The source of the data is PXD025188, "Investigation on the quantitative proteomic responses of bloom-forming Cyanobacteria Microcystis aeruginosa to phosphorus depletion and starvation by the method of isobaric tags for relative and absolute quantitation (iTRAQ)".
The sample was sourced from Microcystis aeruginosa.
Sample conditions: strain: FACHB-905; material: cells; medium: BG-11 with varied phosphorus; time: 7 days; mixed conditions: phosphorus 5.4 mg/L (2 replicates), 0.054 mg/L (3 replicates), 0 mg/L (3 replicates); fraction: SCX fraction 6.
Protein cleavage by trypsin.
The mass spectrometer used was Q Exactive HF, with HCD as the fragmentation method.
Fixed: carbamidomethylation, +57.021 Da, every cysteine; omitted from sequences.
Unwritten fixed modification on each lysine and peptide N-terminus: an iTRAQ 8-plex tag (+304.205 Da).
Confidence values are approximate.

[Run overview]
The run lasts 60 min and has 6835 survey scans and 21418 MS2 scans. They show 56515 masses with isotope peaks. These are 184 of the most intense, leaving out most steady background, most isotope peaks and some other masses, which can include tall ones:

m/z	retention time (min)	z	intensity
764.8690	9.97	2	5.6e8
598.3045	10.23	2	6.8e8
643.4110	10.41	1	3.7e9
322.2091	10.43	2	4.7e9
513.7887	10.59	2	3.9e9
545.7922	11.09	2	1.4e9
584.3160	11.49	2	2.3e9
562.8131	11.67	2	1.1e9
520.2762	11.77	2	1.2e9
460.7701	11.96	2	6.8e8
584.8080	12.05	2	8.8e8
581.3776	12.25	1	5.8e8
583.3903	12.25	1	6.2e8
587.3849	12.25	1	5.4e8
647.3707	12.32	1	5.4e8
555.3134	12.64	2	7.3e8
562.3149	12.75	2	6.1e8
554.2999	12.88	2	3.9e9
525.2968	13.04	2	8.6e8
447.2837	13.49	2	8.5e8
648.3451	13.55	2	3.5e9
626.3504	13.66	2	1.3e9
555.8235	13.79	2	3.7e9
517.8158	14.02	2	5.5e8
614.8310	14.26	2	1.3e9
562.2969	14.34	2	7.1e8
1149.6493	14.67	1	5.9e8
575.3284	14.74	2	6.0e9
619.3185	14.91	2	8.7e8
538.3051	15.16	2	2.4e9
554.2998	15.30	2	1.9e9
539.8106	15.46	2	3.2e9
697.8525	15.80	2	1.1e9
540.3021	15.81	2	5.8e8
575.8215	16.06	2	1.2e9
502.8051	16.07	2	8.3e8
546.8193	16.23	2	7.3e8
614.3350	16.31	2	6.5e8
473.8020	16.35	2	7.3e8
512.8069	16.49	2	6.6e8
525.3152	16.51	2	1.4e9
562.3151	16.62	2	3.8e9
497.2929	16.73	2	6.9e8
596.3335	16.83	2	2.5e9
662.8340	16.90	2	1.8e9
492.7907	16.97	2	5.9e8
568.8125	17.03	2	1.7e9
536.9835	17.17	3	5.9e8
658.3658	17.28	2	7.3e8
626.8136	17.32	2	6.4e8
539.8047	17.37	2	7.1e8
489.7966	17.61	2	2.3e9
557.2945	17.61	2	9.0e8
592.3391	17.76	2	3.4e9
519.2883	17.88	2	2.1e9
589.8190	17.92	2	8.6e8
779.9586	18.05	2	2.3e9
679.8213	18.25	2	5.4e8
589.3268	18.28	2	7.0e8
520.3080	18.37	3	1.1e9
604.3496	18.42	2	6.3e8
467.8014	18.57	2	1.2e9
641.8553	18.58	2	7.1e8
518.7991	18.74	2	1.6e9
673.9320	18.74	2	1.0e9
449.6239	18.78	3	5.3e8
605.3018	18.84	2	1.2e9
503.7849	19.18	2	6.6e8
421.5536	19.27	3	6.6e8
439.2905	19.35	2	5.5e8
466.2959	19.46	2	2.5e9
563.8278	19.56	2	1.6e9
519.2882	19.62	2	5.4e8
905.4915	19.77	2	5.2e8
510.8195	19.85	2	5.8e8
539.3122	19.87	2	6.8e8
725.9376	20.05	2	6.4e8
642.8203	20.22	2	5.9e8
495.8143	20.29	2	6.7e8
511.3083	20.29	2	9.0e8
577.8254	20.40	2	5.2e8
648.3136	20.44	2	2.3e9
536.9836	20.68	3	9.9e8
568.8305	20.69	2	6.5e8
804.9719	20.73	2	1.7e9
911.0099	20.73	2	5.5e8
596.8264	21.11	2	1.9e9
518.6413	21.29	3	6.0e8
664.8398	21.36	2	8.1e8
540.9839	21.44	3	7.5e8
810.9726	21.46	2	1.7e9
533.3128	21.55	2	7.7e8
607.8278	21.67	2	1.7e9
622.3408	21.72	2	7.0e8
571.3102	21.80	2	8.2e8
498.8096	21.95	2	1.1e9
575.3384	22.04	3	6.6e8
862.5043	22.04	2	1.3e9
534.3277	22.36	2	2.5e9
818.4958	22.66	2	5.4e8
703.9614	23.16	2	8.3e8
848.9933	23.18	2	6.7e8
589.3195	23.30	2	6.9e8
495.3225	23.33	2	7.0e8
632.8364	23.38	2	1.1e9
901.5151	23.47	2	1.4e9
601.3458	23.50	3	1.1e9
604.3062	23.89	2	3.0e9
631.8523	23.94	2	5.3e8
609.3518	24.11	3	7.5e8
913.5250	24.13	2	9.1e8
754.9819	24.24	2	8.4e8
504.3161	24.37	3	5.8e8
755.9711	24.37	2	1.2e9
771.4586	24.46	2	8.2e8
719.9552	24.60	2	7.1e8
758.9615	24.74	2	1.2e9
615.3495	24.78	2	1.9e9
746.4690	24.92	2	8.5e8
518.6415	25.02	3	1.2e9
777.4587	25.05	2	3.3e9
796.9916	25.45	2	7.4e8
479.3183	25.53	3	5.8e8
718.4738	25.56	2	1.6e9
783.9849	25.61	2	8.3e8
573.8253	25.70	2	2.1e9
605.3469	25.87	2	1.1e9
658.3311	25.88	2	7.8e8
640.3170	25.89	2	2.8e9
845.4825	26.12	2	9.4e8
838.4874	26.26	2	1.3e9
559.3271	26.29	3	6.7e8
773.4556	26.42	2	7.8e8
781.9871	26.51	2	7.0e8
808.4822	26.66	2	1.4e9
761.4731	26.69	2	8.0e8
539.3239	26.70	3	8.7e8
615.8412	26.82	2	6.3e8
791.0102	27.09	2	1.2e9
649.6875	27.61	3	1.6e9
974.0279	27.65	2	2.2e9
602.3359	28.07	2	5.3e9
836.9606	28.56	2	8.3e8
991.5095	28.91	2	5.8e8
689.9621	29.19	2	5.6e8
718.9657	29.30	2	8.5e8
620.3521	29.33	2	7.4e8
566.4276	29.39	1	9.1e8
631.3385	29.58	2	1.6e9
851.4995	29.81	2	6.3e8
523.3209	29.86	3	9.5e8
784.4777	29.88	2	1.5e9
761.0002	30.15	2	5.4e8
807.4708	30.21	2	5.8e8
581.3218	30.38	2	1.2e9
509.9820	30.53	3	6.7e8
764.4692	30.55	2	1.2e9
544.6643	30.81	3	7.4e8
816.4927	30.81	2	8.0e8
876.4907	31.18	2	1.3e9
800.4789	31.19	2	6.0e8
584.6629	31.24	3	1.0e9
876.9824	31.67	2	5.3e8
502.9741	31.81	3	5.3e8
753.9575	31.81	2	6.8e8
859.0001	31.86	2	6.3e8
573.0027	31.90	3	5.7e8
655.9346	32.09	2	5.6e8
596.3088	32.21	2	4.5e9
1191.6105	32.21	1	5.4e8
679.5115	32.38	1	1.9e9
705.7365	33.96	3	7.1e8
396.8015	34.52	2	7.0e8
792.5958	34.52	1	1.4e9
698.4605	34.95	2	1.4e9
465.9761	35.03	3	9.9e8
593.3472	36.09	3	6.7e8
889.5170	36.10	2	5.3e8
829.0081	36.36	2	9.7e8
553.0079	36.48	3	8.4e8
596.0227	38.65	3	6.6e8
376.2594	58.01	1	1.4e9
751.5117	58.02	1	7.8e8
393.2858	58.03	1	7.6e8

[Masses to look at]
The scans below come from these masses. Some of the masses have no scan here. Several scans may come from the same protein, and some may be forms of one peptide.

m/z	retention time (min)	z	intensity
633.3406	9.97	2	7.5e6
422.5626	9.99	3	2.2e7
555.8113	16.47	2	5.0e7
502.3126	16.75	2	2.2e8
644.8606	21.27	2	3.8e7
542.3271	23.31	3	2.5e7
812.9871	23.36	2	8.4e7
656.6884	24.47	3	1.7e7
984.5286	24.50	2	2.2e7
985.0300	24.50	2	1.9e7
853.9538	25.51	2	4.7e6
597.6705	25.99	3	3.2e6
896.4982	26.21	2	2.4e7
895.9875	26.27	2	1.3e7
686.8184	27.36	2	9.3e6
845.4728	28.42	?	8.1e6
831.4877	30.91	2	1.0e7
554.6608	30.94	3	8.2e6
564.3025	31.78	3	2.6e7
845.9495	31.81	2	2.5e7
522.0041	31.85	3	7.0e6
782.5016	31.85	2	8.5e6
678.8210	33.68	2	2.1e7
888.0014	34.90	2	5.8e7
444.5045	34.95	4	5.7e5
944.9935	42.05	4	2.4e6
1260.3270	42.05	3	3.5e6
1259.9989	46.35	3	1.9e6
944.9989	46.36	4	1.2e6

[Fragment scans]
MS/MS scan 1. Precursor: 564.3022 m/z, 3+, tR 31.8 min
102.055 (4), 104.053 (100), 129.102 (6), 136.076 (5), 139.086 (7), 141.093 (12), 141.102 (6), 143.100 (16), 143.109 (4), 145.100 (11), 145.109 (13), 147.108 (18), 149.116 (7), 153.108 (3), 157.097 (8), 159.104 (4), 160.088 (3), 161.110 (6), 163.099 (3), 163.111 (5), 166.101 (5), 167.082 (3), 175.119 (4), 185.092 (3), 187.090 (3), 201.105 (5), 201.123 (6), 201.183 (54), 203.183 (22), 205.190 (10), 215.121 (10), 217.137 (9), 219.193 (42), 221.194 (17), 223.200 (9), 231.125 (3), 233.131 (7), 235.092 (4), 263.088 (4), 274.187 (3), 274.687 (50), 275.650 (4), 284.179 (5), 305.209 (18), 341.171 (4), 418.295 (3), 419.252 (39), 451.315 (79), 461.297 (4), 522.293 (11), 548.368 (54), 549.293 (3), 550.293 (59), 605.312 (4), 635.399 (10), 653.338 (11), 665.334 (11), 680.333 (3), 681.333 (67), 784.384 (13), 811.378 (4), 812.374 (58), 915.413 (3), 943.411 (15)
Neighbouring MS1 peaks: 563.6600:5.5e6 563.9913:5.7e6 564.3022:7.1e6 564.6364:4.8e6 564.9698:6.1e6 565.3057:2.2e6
Call: NMMMMLSPK
Reliability: confident, 99%
Labelled peaks:
  104.05 imm(M)
  157.10 int SP-CO
  167.08 int SP-H2O
  185.09 int SP
  201.12 int LS
  235.09 int MM-CO
  263.09 int MM
  274.69 y2++
  305.21 intact tag
  419.25 b1+
  451.32 y1+
  522.29 a2+
  548.37 y2+
  550.29 b2+
  635.40 y3+
  653.34 a3+
  681.33 b3+
  812.37 b4+
  915.41 a5+
  943.41 b5+

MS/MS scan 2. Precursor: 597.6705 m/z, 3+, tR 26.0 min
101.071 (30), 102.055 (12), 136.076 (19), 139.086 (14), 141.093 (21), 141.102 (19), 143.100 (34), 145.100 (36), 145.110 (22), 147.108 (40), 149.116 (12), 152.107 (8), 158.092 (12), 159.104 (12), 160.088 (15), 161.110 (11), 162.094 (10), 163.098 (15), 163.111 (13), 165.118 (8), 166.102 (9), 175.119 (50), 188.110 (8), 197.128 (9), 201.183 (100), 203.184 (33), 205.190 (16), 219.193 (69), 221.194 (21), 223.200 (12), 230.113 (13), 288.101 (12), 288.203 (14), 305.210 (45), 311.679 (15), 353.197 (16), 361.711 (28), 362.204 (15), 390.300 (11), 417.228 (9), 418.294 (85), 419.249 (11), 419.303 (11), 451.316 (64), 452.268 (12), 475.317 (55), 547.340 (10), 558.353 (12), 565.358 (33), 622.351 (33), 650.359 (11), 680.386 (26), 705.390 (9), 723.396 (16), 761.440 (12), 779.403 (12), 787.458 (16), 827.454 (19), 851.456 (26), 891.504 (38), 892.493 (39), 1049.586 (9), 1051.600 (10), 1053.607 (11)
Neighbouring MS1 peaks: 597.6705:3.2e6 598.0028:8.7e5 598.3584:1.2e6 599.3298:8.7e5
Call: LGM(ox)TQIFDNK
Reliability: confident, 99%
Labelled peaks:
  101.07 imm(Q)
  305.21 intact tag
  390.30 a1+
  418.29 b1+
  451.32 y1+
  475.32 b2+
  558.35 b3-CH4SO+
  565.36 y2+
  622.35 b3+
  680.39 y3+
  705.39 b4-H2O+
  723.40 b4+
  787.46 b5-CH4SO+
  827.45 y4+
  851.46 b5+

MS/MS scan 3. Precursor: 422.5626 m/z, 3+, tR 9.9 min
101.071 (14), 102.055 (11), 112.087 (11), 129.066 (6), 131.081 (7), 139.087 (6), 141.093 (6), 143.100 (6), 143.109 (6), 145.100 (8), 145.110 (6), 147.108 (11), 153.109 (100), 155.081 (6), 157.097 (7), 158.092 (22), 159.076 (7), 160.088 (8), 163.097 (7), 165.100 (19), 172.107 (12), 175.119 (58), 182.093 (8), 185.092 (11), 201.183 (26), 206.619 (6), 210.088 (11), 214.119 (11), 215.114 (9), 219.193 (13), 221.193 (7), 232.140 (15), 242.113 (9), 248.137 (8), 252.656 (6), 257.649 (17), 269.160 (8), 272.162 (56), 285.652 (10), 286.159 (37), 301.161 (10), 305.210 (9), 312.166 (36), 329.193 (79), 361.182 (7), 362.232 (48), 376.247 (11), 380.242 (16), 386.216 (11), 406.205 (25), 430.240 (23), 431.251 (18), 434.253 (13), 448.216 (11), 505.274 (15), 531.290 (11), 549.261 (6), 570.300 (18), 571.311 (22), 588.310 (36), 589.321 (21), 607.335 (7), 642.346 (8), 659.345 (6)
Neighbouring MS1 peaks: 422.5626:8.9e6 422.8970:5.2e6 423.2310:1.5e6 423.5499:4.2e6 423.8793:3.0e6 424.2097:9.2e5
Call: GSTGAGTTPGR
Reliability: confident, 99%
Labelled peaks:
  101.07 int GA-CO
  112.09 imm(R-NH3)
  129.07 int GA
  131.08 int TG-CO
  155.08 int PG
  158.09 y1-NH3+
  159.08 int TG
  165.10 y3++
  175.12 y1+
  206.62 y4-H2O++
  215.11 y2-NH3+
  232.14 y2+
  285.65 y6-H2O++
  305.21 intact tag
  312.17 y3-NH3+
  329.19 y3+
  362.23 b1+
  430.24 y4+
  431.25 b2-H2O+
  531.29 y5+
  570.30 y6-H2O+
  588.31 y6+
  589.32 b4-H2O+
  607.34 b4+
  659.35 y7+

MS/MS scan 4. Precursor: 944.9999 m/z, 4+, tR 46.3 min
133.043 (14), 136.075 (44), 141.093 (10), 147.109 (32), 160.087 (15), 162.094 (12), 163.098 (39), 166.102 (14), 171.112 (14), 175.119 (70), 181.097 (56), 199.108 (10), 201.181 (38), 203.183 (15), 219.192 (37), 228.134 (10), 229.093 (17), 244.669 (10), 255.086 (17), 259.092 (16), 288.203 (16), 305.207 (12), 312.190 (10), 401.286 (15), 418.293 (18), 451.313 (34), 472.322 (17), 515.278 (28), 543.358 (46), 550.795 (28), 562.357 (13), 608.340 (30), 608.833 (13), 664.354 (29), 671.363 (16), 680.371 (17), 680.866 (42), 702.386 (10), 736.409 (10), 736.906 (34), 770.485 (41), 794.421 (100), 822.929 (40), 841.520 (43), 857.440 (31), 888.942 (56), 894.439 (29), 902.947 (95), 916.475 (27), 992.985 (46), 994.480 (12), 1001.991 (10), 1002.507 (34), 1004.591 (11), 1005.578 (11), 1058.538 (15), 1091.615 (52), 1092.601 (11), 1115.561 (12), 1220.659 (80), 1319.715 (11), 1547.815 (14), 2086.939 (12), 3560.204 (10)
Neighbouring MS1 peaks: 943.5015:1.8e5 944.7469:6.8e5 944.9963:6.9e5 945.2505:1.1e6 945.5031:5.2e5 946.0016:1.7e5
Call: TRPPYPAQSGLDGCPTLINNVESYANIAAIIR via the M+1 peak
Reliability: confident, 98%
Labelled peaks:
  133.04 imm(C(cam))
  136.08 imm(Y)
  171.11 int GL
  175.12 y1+
  181.10 int PT-H2O
  199.11 int PT
  228.13 int IN
  229.09 int NN
  288.20 y2+
  312.19 int PTL
  401.29 y3+
  472.32 y4+
  543.36 y5+
  562.36 b2+
  608.34 b8++
  671.36 b10-H2O++
  680.37 b10++
  736.91 b11++
  770.49 y7+
  794.42 b12++
  822.93 b13++
  841.52 y8+
  894.44 b14-NH3++
  902.95 b14++
  992.99 b16-H2O++
  1001.99 b16++
  1004.59 y9+
  1058.54 b17++
  1091.62 y10+
  1220.66 y11+
  1319.72 y12+
  1547.82 y14+

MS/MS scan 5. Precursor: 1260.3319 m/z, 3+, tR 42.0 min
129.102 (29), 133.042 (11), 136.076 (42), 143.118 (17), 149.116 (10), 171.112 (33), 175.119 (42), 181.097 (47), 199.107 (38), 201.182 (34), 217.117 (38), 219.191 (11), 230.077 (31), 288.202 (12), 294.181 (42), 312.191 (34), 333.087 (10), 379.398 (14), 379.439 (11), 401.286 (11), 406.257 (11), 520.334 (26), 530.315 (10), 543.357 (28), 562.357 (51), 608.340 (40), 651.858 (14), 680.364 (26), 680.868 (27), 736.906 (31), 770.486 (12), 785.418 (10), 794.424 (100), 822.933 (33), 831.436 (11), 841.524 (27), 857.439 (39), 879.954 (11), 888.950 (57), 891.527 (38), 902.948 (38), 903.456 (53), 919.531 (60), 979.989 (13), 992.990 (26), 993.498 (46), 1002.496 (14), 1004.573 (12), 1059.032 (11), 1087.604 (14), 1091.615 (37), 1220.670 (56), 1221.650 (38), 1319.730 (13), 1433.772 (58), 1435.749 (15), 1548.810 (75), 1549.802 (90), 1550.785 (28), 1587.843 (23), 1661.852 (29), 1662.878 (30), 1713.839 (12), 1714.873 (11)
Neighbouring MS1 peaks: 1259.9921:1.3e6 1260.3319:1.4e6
Call: TRPPYPAQSGLDGCPTLIN(deam)NVESYANIAAIIR via the M+2 peak
Reliability: possible, 45%
Not ruled out: TRPPYPAQSGLDGCPTLINNVESYANIAAIIR via the M+3 peak (possible, 40%)
Labelled peaks under the best match:
  133.04 imm(C(cam))
  136.08 imm(Y)
  143.12 int GL-CO
  171.11 int GL
  175.12 y1+
  181.10 int PT-H2O
  199.11 int PT
  230.08 int N(deam)N
  288.20 y2+
  294.18 int PTL-H2O
  312.19 int PTL
  333.09 int DGC
  401.29 y3+
  406.26 b1+
  543.36 y5+
  562.36 b2+
  608.34 b8++
  651.86 b9++
  680.36 b10++
  680.87 b10++ 13C
  736.91 b11++
  770.49 y7+
  785.42 b12-H2O++
  794.42 b12++
  822.93 b13++
  831.44 y15++
  841.52 y8+
  891.53 a5+
  902.95 b14++
  903.46 b14++ 13C
  919.53 b5+
  992.99 b16-H2O++
  993.50 b16-NH3++
  1004.57 y9+
  1087.60 b7+
  1091.62 y10+
  1220.67 y11+
  1319.73 y12+
  1433.77 y13+
  1548.81 y14+
  1549.80 y14+ 13C
  1550.79 y29-H2O++
  1587.84 b12+

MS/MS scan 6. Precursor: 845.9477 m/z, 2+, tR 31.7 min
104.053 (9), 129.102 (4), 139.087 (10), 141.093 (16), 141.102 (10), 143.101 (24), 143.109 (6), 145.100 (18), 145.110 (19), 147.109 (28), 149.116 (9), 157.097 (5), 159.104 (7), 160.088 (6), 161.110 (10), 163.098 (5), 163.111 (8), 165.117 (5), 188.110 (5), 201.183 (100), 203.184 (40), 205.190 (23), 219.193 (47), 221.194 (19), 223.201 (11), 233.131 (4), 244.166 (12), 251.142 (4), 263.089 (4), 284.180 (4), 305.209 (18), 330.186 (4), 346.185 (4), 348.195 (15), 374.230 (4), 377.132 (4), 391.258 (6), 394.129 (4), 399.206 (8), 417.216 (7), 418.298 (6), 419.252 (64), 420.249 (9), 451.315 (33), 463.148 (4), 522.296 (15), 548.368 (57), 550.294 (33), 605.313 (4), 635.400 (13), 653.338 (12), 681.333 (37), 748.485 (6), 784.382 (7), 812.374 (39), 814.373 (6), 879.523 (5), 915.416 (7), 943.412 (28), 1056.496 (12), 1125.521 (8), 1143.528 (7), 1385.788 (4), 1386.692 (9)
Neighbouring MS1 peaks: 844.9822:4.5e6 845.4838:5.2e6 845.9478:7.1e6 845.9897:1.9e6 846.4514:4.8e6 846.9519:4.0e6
The same neutral mass as scan 1, at another charge and at about the same time. The peaks in common include that scan's b1+, b2+, b3+, b4+, b5+, y1+, y2+ and y3+.
Call: NMMMMLSPK
Reliability: confident, 99%
Labelled peaks:
  104.05 imm(M)
  305.21 intact tag
  391.26 a1+
  394.13 int MMM
  419.25 b1+
  451.32 y1+
  522.30 a2+
  548.37 y2+
  550.29 b2+
  635.40 y3+
  653.34 a3+
  681.33 b3+
  748.49 y4+
  784.38 a4+
  812.37 b4+
  879.52 y5+
  915.42 a5+
  943.41 b5+
  1056.50 b6+
  1125.52 b7-H2O+
  1143.53 b7+

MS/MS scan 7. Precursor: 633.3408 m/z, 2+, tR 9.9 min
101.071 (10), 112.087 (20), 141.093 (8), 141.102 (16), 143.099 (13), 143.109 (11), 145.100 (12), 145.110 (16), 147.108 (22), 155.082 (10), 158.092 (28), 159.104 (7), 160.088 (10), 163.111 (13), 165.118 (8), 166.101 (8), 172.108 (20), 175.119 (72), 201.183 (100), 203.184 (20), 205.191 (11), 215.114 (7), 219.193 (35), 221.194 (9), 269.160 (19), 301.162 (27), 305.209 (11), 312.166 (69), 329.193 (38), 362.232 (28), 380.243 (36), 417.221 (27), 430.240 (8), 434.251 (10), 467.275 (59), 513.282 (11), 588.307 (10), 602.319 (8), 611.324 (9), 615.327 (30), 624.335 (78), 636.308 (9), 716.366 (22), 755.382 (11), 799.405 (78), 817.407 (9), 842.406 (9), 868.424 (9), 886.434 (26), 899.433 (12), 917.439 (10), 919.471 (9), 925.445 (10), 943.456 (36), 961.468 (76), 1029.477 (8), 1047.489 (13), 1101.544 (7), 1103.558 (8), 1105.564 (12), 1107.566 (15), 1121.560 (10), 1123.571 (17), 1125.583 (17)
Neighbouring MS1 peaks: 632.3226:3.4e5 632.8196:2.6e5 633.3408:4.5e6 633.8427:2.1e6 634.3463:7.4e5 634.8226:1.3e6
Same neutral mass as scan 3, at another charge and at about the same time. Shared peaks include scan 3's b1+, y1+, y3+, y4+ and y6+.
Call: GSTGAGTTPGR
Reliability: confident, 99%
Labelled peaks:
  112.09 imm(R-NH3)
  158.09 y1-NH3+
  175.12 y1+
  215.11 y2-NH3+
  305.21 intact tag
  312.17 y3-NH3+
  329.19 y3+
  362.23 b1+
  430.24 y4+
  513.28 y5-H2O+
  588.31 y6+
  624.34 prec-H2O++
  716.37 y8+
  799.41 y9-H2O+
  817.41 y9+
  886.43 y10-H2O+
  919.47 b8-H2O+

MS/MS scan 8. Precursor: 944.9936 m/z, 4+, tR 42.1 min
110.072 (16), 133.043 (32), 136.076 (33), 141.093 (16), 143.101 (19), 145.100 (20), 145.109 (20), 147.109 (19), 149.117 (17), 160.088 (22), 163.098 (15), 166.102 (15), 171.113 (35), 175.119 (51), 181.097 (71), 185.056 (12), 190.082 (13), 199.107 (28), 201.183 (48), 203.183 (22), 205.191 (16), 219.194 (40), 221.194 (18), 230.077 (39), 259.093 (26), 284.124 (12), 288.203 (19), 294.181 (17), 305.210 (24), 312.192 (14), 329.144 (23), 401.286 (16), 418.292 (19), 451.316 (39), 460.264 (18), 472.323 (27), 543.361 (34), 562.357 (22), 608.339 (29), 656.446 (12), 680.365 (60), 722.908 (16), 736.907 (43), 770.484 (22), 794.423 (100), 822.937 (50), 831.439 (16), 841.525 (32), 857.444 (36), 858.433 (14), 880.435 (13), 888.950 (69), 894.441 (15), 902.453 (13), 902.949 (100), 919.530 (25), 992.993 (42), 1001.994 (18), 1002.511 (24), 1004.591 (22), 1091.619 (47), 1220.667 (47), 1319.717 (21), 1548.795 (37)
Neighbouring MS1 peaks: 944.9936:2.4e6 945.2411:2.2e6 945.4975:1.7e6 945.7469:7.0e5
Call: TRPPYPAQSGLDGCPTLIN(deam)NVESYANIAAIIR
Reliability: possible, 45%
Not ruled out: TRPPYPAQSGLDGCPTLINN(deam)VESYANIAAIIR (possible, 40%); TRPPYPAQSGLDGCPTLINNVESYANIAAIIR via the M+1 peak (unlikely, 5%)
Labelled peaks under the best match:
  133.04 imm(C(cam))
  136.08 imm(Y)
  171.11 int GL
  175.12 y1+
  181.10 int PT-H2O
  199.11 int PT
  230.08 int N(deam)N
  288.20 y2+
  294.18 int PTL-H2O
  305.21 intact tag
  312.19 int PTL
  329.14 int N(deam)NV
  401.29 y3+
  460.26 b5++
  472.32 y4+
  543.36 y5+
  562.36 b2+
  608.34 b8++
  656.45 y6+
  680.37 b10++
  736.91 b11++
  770.48 y7+
  794.42 b12++
  822.94 b13++
  831.44 y15++
  841.53 y8+
  894.44 b14-NH3++
  902.95 b14++
  919.53 b5+
  992.99 b16-H2O++
  1001.99 b16++
  1004.59 y9+
  1091.62 y10+
  1220.67 y11+
  1319.72 y12+
  1548.80 y14+

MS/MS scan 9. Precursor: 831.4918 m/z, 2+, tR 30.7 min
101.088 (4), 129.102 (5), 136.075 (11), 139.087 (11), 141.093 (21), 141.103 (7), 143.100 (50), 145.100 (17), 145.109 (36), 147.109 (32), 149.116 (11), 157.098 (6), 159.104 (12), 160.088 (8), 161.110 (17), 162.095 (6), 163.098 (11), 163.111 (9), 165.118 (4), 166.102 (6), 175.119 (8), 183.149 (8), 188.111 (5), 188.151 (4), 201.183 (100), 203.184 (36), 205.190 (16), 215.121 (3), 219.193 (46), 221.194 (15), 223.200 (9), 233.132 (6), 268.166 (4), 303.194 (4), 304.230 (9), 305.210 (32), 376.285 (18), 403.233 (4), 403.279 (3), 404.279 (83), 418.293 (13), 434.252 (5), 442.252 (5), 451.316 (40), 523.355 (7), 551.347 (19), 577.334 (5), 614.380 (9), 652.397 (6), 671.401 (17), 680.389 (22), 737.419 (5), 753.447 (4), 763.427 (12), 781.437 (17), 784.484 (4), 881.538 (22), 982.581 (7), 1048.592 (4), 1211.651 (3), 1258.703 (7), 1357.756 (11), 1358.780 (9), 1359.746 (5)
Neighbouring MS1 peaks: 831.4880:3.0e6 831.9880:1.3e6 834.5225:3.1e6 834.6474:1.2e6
Call: VFETPIGYK
Reliability: confident, 99%
Labelled peaks:
  136.08 imm(Y)
  268.17 int PIG
  305.21 intact tag
  376.29 a1+
  404.28 b1+
  451.32 y1+
  523.36 a2+
  551.35 b2+
  614.38 y2+
  652.40 a3+
  671.40 y3+
  680.39 b3+
  753.45 a4+
  763.43 b4-H2O+
  781.44 b4+
  784.48 y4+
  881.54 y5+
  982.58 y6+
  1048.59 b7+
  1211.65 b8+
  1258.70 y8+

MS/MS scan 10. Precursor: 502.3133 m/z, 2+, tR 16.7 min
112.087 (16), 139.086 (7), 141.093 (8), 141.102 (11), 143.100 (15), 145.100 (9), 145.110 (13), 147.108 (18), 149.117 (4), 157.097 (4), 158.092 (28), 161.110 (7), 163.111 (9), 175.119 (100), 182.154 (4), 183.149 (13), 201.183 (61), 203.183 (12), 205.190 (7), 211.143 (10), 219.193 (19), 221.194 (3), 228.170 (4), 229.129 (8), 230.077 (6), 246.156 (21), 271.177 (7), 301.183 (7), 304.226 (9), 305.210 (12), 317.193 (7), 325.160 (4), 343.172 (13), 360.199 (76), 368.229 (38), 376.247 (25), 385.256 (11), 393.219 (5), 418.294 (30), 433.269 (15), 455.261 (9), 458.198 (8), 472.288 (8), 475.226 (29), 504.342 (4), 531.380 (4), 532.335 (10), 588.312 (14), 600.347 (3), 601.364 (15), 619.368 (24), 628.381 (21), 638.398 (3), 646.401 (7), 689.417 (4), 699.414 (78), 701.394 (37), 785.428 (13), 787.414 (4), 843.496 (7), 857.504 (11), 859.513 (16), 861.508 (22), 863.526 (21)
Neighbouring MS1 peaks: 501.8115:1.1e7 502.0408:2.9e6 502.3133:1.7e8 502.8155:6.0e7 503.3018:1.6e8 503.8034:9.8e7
Call: AGVSPLR
Reliability: possible, 60%
Labelled peaks:
  112.09 imm(R-NH3)
  158.09 y1-NH3+
  175.12 y1+
  271.18 y2-NH3+
  305.21 intact tag
  368.23 y3-NH3+
  376.25 b1+
  385.26 y3+
  433.27 b2+
  455.26 y4-NH3+
  472.29 y4+
  504.34 a3+
  532.34 b3+
  601.36 b4-H2O+
  619.37 b4+
  628.38 y6+

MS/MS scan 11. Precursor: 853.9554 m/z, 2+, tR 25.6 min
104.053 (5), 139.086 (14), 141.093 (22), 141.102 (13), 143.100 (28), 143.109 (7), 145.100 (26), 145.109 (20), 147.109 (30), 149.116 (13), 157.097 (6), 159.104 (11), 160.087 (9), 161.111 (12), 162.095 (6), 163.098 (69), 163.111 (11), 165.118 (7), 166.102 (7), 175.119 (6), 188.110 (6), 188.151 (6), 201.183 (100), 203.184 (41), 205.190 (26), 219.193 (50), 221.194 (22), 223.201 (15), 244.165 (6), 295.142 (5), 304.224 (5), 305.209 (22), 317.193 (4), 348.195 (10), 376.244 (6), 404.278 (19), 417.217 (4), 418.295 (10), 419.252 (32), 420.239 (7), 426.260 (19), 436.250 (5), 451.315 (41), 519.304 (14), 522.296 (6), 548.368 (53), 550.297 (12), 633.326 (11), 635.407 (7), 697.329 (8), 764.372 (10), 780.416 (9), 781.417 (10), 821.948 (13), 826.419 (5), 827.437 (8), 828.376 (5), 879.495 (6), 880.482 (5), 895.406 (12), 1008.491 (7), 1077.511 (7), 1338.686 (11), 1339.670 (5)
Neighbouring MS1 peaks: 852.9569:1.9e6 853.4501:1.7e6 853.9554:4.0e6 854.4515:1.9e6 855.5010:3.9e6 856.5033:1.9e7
Compared with scan 1, this peptide measures about 16.01 Da heavier. Recurring here: that scan's b1+, b2+, y1+, y2+ and y3+. Shifted by that mass: that scan's b3+ to 697.33, b4+ to 828.38.
Call: NMM(ox)MMLSPK
Reliability: probable, 85%
Labelled peaks:
  104.05 imm(M)
  305.21 intact tag
  419.25 b1+
  451.32 y1+
  522.30 a2+
  548.37 y2+
  550.30 b2+
  635.41 y3+
  697.33 b3+
  764.37 b4-CH4SO+
  821.95 prec-CH4SO++
  828.38 b4+
  895.41 b5-CH4SO+
  1008.49 b6-CH4SO+

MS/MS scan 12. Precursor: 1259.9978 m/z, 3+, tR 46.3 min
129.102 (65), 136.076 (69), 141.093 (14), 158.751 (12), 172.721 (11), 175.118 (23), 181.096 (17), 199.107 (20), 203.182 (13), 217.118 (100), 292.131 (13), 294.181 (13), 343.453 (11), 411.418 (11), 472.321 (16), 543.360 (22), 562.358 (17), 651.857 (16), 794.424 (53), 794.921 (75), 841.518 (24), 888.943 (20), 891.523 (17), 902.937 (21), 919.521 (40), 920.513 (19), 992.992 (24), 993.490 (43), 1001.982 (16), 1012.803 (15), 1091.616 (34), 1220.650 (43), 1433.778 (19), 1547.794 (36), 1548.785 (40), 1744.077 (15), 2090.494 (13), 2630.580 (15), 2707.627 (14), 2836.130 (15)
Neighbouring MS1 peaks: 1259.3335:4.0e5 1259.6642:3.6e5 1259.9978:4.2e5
Call: TRPPYPAQSGLDGCPTLINNVESYANIAAIIR via the M+2 peak
Reliability: likely, 80%
Not ruled out: TRPPYPAQSGLDGCPTLIN(deam)NVESYANIAAIIR via the M+1 peak (unlikely, 10%)
Labelled peaks under the best match:
  136.08 imm(Y)
  175.12 y1+
  181.10 int PT-H2O
  199.11 int PT
  472.32 y4+
  543.36 y5+
  562.36 b2+
  651.86 b9++
  794.42 b12++
  794.92 b12++ 13C
  841.52 y8+
  902.94 b14++
  919.52 b5+
  992.99 b16-H2O++
  993.49 b16-NH3++
  1001.98 b16++
  1091.62 y10+
  1220.65 y11+
  1433.78 y13+
  1547.79 y14+
  1548.79 y14+ 13C

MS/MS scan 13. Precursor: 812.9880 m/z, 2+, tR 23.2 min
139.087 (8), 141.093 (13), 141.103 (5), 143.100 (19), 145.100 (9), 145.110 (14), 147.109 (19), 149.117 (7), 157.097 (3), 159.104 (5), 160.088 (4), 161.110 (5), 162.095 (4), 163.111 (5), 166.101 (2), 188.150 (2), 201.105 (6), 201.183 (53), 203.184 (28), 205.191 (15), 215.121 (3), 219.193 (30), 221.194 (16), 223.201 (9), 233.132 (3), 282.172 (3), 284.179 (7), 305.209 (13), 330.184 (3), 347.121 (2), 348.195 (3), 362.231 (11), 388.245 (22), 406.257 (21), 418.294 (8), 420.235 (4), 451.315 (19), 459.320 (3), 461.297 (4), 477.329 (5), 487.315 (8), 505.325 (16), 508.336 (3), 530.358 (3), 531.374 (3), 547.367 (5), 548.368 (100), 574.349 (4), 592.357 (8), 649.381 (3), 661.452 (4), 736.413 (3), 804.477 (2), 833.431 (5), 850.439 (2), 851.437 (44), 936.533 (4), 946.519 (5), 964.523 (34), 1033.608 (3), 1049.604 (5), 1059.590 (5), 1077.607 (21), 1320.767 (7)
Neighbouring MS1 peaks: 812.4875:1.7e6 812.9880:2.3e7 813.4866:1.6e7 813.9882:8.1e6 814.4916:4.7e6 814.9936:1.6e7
Call: TVSGSDLIPK
Reliability: confident, 99%
Labelled peaks:
  305.21 intact tag
  347.12 int SGSD
  406.26 b1+
  451.32 y1+
  477.33 a2+
  487.32 b2-H2O+
  505.33 b2+
  530.36 y2-H2O+
  548.37 y2+
  574.35 b3-H2O+
  592.36 b3+
  649.38 b4+
  661.45 y3+
  736.41 b5+
  804.48 prec-NH3++
  833.43 b6-H2O+
  851.44 b6+
  946.52 b7-H2O+
  964.52 b7+
  1033.61 y7+
  1049.60 a8+
  1059.59 b8-H2O+
  1077.61 b8+

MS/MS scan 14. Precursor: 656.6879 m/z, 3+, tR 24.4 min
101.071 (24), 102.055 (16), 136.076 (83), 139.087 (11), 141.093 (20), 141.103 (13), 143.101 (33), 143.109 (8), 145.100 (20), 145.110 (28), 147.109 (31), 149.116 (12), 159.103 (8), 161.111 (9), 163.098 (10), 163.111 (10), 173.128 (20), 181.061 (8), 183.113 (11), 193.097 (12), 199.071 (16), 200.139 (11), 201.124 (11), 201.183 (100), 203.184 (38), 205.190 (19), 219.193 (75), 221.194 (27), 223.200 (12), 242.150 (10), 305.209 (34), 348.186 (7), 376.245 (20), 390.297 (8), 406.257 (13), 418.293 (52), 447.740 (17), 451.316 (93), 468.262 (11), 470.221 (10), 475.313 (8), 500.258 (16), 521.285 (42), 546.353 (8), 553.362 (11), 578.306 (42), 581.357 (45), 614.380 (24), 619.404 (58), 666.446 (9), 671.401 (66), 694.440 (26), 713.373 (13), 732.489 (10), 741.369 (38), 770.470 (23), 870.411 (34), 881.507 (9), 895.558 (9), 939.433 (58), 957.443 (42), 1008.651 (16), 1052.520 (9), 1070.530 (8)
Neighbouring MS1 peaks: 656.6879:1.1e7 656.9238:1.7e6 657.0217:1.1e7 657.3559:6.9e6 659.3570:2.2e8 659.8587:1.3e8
Call: TDGYESIQVGYK
Reliability: confident, 99%
Labelled peaks:
  101.07 imm(Q)
  102.06 imm(E)
  136.08 imm(Y)
  305.21 intact tag
  406.26 b1+
  451.32 y1+
  521.29 b2+
  578.31 b3+
  614.38 y2+
  671.40 y3+
  713.37 a4+
  741.37 b4+
  770.47 y4+
  870.41 b5+
  881.51 y5-NH3+
  939.43 b6-H2O+
  957.44 b6+
  1052.52 b7-H2O+
  1070.53 b7+

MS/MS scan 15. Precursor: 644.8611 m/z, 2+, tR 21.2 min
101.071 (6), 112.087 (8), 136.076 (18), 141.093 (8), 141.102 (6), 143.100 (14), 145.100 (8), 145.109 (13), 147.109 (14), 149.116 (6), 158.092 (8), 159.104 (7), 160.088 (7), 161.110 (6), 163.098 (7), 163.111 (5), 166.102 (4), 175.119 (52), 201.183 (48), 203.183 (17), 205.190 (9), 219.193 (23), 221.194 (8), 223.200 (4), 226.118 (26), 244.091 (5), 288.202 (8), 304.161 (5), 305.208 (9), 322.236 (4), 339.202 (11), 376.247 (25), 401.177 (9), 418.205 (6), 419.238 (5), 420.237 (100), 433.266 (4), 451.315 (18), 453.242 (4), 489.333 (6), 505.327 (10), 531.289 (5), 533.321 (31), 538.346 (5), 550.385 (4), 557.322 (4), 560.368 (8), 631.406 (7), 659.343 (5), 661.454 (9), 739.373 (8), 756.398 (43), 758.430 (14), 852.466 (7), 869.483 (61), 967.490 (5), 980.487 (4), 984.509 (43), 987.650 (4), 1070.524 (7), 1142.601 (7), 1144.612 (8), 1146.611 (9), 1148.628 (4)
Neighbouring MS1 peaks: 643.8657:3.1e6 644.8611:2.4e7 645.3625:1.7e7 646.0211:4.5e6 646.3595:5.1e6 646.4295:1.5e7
Call: DLPQINER
Reliability: confident, 99%
Labelled peaks:
  101.07 imm(Q)
  112.09 imm(R-NH3)
  158.09 y1-NH3+
  175.12 y1+
  226.12 int PQ
  244.09 int NE
  304.16 y2+
  339.20 int LPQ
  401.18 y3-NH3+
  418.21 y3+
  420.24 b1+
  453.24 int PQIN
  505.33 a2+
  531.29 y4+
  533.32 b2+
  659.34 y5+
  739.37 y6-NH3+
  756.40 y6+
  758.43 b4+
  852.47 y7-NH3+
  869.48 y7+

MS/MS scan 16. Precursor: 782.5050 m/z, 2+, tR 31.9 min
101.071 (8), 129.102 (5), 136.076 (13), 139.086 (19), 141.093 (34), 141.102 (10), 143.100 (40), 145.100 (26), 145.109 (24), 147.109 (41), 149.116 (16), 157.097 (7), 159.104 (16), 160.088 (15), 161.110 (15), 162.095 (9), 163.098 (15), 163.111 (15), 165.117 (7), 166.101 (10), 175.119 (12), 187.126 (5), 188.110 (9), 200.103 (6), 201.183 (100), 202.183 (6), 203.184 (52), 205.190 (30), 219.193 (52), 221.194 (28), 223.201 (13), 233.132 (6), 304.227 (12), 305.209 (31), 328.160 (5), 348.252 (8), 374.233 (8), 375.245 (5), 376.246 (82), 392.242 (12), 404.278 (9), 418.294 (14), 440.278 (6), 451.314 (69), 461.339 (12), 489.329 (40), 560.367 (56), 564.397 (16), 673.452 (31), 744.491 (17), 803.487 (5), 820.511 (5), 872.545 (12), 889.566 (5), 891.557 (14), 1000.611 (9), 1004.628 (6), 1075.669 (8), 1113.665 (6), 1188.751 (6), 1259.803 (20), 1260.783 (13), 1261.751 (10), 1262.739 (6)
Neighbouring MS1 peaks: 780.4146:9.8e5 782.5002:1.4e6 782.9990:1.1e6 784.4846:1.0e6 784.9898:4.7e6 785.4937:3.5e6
Call: ALAIAQQLK
Reliability: confident, 99%
Labelled peaks:
  101.07 imm(Q)
  305.21 intact tag
  328.16 int AQQ
  348.25 a1+
  376.25 b1+
  451.31 y1+
  461.34 a2+
  489.33 b2+
  560.37 b3+
  564.40 y2+
  673.45 b4+
  744.49 b5+
  803.49 y4-NH3+
  820.51 y4+
  872.55 b6+
  891.56 y5+
  1000.61 b7+
  1004.63 y6+
  1075.67 y7+
  1188.75 y8+

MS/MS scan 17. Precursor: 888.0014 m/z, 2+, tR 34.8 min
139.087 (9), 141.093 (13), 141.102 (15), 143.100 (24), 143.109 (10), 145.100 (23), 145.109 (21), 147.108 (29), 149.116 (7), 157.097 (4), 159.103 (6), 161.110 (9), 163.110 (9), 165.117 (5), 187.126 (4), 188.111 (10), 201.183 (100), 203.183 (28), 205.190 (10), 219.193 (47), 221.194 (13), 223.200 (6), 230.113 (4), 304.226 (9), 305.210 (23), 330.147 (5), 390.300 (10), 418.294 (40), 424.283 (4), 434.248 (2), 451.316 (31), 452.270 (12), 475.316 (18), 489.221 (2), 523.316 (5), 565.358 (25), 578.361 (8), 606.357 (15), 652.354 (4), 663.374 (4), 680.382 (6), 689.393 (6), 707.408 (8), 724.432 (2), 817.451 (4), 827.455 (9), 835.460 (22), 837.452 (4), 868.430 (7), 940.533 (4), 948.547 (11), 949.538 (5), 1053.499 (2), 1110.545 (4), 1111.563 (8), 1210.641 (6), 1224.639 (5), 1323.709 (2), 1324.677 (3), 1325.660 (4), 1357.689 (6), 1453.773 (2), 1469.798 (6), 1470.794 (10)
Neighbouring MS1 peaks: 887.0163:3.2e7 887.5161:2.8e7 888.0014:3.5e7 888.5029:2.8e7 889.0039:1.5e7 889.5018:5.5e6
Relative to scan 2, the neutral mass is about 16.00 Da lighter. Recurring here: scan 2's b1+, b2+, y1+, y2+, y3+ and y4+. Moved by the same mass: that scan's b3+ to 606.36, b4+ to 707.41, b5+ to 835.46.
Call: LGMTQIFDNK
Reliability: confident, 99%
Labelled peaks:
  305.21 intact tag
  390.30 a1+
  418.29 b1+
  451.32 y1+
  475.32 b2+
  565.36 y2+
  578.36 a3+
  606.36 b3+
  680.38 y3+
  689.39 b4-H2O+
  707.41 b4+
  817.45 b5-H2O+
  827.46 y4+
  835.46 b5+
  940.53 y5+
  948.55 b6+
  1210.64 b8+
  1324.68 b9+
  1357.69 y9+

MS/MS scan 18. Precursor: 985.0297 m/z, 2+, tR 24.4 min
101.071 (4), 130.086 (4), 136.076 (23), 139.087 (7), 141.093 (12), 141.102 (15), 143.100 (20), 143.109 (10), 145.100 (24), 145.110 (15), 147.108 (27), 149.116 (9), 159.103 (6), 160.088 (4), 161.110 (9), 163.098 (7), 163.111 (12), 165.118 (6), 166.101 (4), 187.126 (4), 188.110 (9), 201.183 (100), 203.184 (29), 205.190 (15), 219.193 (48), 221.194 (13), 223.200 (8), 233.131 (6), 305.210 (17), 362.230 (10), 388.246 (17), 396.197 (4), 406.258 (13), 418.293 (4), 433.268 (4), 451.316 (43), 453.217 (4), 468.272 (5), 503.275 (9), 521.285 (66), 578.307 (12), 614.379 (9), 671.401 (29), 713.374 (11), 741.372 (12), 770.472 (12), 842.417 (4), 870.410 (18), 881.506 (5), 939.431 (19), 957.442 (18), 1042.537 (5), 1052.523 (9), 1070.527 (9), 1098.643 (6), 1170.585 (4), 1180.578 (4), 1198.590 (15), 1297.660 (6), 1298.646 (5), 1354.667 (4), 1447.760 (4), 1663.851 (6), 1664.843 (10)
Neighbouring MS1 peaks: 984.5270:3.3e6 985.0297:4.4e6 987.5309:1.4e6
Call: TDGYESIQVGYK via the M+1 peak
Reliability: confident, 99%
Labelled peaks:
  101.07 imm(Q)
  136.08 imm(Y)
  305.21 intact tag
  406.26 b1+
  451.32 y1+
  503.28 b2-H2O+
  521.29 b2+
  578.31 b3+
  614.38 y2+
  671.40 y3+
  713.37 a4+
  741.37 b4+
  770.47 y4+
  842.42 a5+
  870.41 b5+
  881.51 y5-NH3+
  939.43 b6-H2O+
  957.44 b6+
  1042.54 a7+
  1052.52 b7-H2O+
  1070.53 b7+
  1098.64 y7+
  1170.59 a8+
  1180.58 b8-H2O+
  1198.59 b8+
  1297.66 b9+
  1354.67 b10+
  1447.76 y10+

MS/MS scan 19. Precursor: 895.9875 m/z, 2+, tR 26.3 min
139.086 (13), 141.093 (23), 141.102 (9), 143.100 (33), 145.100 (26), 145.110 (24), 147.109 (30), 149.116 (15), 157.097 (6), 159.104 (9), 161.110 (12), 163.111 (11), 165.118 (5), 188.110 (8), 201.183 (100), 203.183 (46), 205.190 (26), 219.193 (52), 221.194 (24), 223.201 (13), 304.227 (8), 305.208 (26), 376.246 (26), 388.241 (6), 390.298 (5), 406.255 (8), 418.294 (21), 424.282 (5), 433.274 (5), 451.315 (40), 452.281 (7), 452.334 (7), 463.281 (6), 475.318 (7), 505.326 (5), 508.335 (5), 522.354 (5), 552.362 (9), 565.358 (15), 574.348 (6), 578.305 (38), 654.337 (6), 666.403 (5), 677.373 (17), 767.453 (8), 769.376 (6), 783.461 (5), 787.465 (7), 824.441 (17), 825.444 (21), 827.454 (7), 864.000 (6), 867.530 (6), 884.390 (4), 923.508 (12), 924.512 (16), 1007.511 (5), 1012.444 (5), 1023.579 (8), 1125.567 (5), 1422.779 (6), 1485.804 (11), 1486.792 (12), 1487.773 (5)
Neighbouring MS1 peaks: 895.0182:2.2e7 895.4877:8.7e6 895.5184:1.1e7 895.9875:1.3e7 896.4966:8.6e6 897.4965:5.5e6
The same neutral mass as scan 2, in a different charge state and at about the same time. Recurring here: that scan's b1+, b2+, y1+, y2+ and y4+.
Call: LGM(ox)TQIFDNK
Reliability: probable, 90%
Labelled peaks:
  305.21 intact tag
  390.30 a1+
  418.29 b1+
  451.32 y1+
  475.32 b2+
  565.36 y2+
  827.45 y4+
  864.00 prec-CH4SO++
  923.51 y5-NH3+

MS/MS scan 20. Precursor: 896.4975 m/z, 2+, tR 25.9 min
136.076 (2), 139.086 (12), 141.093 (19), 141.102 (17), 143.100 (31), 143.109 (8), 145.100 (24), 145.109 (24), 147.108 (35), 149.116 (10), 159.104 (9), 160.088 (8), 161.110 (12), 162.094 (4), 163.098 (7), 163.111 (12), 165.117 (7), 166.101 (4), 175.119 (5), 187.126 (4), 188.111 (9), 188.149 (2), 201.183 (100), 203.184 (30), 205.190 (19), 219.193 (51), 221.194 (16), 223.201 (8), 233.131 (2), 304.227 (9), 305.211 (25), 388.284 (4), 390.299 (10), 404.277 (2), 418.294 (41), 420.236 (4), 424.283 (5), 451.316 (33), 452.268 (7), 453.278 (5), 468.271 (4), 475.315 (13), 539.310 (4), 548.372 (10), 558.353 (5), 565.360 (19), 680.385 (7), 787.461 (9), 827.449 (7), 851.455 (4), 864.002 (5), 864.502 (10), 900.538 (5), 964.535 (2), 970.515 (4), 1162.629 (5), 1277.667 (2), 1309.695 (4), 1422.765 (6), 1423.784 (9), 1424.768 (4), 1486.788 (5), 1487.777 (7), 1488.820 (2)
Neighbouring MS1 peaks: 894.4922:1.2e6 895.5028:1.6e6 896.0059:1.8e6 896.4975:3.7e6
Call: LGM(ox)TQIFDNK via the M+1 peak
Reliability: confident, 99%
Labelled peaks:
  305.21 intact tag
  390.30 a1+
  418.29 b1+
  451.32 y1+
  475.32 b2+
  558.35 b3-CH4SO+
  565.36 y2+
  680.39 y3+
  787.46 b5-CH4SO+
  827.45 y4+
  851.46 b5+
  864.00 prec-CH4SO++
  864.50 prec-CH4SO++ 13C
  900.54 b6-CH4SO+
  964.54 b6+
  1162.63 b8-CH4SO+
  1309.70 y9-CH4SO+

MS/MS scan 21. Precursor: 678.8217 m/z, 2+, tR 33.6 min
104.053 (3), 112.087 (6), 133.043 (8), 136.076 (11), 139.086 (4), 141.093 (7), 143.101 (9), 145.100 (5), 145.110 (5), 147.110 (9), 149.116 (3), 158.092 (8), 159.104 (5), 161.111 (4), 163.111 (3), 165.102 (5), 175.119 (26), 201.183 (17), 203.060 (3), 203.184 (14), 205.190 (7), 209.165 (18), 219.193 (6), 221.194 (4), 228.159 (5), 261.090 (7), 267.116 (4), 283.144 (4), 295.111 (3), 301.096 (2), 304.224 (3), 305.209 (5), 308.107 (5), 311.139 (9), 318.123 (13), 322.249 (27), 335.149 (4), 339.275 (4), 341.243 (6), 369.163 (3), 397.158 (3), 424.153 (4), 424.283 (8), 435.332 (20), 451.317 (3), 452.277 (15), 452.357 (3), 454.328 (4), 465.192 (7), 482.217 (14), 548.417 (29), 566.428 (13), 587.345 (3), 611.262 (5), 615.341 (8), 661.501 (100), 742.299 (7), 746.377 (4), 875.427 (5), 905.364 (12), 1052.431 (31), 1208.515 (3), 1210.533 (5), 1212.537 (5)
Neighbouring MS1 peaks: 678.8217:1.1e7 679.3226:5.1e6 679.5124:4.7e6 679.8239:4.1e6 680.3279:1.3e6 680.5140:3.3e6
Call: FYMEFCR
Reliability: confident, 99%
Labelled peaks:
  104.05 imm(M)
  112.09 imm(R-NH3)
  133.04 imm(C(cam))
  136.08 imm(Y)
  158.09 y1-NH3+
  175.12 y1+
  318.12 y2-NH3+
  335.15 y2+
  424.15 int YME
  424.28 a1+
  452.28 b1+
  465.19 y3-NH3+
  482.22 y3+
  587.35 a2+
  611.26 y4+
  615.34 b2+
  742.30 y5+
  746.38 b3+
  875.43 b4+
  905.36 y6+

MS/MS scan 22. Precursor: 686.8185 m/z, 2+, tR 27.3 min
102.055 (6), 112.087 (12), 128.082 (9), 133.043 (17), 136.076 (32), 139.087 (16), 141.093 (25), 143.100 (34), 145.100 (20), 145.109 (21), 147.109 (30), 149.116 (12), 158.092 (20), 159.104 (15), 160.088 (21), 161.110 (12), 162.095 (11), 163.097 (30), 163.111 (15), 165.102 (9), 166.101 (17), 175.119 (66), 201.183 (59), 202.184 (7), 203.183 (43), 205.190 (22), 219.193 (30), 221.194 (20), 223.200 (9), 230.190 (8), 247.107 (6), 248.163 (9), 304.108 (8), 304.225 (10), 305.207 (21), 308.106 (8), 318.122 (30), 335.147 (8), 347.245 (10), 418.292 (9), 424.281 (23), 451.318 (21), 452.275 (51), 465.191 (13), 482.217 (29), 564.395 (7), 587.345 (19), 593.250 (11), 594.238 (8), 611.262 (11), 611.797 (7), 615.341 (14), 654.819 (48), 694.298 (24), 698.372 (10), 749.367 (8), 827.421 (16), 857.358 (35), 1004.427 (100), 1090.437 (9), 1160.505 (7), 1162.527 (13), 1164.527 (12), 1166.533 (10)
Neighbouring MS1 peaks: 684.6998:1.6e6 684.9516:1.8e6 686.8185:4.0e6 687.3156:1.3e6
Compared with scan 21, the neutral mass is about 15.99 Da heavier. Shared peaks include that scan's b1+, b2+, y1+, y2+, y3+ and y4+.
Call: FYM(ox)EFCR
Reliability: confident, 99%
Labelled peaks:
  102.06 imm(E)
  112.09 imm(R-NH3)
  133.04 imm(C(cam))
  136.08 imm(Y)
  158.09 y1-NH3+
  175.12 y1+
  318.12 y2-NH3+
  335.15 y2+
  424.28 a1+
  452.28 b1+
  465.19 y3-NH3+
  482.22 y3+
  587.35 a2+
  593.25 y4-H2O+
  594.24 y4-NH3+
  611.26 y4+
  615.34 b2+
  654.82 prec-CH4SO++
  694.30 y5-CH4SO+
  827.42 b4-CH4SO+
  857.36 y6-CH4SO+

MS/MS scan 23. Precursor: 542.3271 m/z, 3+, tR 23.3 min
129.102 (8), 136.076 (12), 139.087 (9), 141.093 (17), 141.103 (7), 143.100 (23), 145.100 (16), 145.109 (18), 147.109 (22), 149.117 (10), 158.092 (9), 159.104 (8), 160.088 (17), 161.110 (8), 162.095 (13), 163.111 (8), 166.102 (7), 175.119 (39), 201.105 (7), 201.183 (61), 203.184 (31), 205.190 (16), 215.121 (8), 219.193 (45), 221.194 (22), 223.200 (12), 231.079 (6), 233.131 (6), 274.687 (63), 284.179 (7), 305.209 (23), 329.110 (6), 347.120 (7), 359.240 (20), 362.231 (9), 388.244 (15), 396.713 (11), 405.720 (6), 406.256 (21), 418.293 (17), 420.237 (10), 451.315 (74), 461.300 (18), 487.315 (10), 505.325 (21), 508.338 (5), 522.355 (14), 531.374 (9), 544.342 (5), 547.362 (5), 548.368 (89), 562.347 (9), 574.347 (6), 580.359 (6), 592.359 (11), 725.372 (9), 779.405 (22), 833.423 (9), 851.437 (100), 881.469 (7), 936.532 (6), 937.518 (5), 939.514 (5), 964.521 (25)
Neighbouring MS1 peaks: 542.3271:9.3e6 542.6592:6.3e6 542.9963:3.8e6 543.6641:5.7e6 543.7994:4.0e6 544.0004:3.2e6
The same neutral mass as scan 13, at another charge and at about the same time. Shared peaks include scan 13's b1+, b2+, b3+, b6+, b7+, y1+ and y2+.
Call: TVSGSDLIPK
Reliability: confident, 99%
Labelled peaks:
  274.69 y2++
  305.21 intact tag
  347.12 int SGSD
  406.26 b1+
  451.32 y1+
  487.32 b2-H2O+
  505.33 b2+
  548.37 y2+
  574.35 b3-H2O+
  592.36 b3+
  833.42 b6-H2O+
  851.44 b6+
  964.52 b7+

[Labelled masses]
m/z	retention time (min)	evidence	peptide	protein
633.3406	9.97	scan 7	GSTGAGTTPGR	rplC
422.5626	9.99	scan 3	GSTGAGTTPGR	rplC
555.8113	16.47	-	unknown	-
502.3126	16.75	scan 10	AGVSPLR (uncertain)	rplC, if the peptide is right
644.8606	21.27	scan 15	DLPQINER	infC
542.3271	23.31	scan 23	TVSGSDLIPK	Phosphoglucomutase/phosphomannomutase (B0JTE9)
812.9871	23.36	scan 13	TVSGSDLIPK	Phosphoglucomutase/phosphomannomutase (B0JTE9)
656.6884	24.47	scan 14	TDGYESIQVGYK	rplC
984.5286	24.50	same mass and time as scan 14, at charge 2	TDGYESIQVGYK	rplC
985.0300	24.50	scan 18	TDGYESIQVGYK via the M+1 peak	rplC
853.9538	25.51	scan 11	NMM(ox)MMLSPK	infC
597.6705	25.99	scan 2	LGM(ox)TQIFDNK	rplC
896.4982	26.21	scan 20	LGM(ox)TQIFDNK via the M+1 peak	rplC
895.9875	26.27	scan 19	LGM(ox)TQIFDNK	rplC
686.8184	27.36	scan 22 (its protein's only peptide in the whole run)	FYM(ox)EFCR	hoxF (rests on one peptide)
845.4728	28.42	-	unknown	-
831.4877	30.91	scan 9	VFETPIGYK	Phosphoglucomutase/phosphomannomutase (B0JTE9)
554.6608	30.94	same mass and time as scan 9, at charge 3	VFETPIGYK	Phosphoglucomutase/phosphomannomutase (B0JTE9)
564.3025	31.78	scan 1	NMMMMLSPK	infC
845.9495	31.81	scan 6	NMMMMLSPK	infC
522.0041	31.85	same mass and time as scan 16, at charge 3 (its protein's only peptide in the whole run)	ALAIAQQLK	PIN domain-containing protein (B0JXR6) (rests on one peptide)
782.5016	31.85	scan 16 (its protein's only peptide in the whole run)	ALAIAQQLK	PIN domain-containing protein (B0JXR6) (rests on one peptide)
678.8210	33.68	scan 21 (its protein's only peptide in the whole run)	FYMEFCR	hoxF (rests on one peptide)
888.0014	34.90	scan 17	LGMTQIFDNK	rplC
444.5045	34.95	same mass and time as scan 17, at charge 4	LGMTQIFDNK	rplC
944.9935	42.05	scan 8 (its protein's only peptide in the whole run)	TRPPYPAQSGLDGCPTLIN(deam)NVESYANIAAIIR (uncertain)	hoxF (rests on one peptide)
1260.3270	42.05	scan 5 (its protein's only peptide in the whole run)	TRPPYPAQSGLDGCPTLIN(deam)NVESYANIAAIIR via the M+2 peak (uncertain)	hoxF (rests on one peptide)
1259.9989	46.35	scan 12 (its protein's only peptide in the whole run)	TRPPYPAQSGLDGCPTLINNVESYANIAAIIR via the M+2 peak (uncertain)	hoxF (rests on one peptide)
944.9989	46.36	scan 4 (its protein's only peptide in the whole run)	TRPPYPAQSGLDGCPTLINNVESYANIAAIIR via the M+1 peak	hoxF (rests on one peptide)

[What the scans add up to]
- Scans 1, 6, 11 and 15: 2 peptides of Translation initiation factor IF-3 (infC, B0JKQ1). These scans cover residues 10-17 and 167-175 of its 176 residues.
- Scans 2, 3, 7, 14, 17, 18, 19 and 20: 3 peptides of Large ribosomal subunit protein uL3 (rplC, B0JI03). These scans cover residues 10-19, 44-55 and 145-155 of its 212 residues. Scan 10 may belong here too.
- Scans 4, 5, 8, 12, 21 and 22: 2 peptides of Bidirectional hydrogenase diaphorase subunit (hoxF, B0JFG9). These scans cover residues 304-335 and 445-451 of its 535 residues.
- Scans 9, 13 and 23: 2 peptides of Phosphoglucomutase/phosphomannomutase (MAE_44300, B0JTE9). These scans cover residues 295-304 and 313-321 of its 477 residues.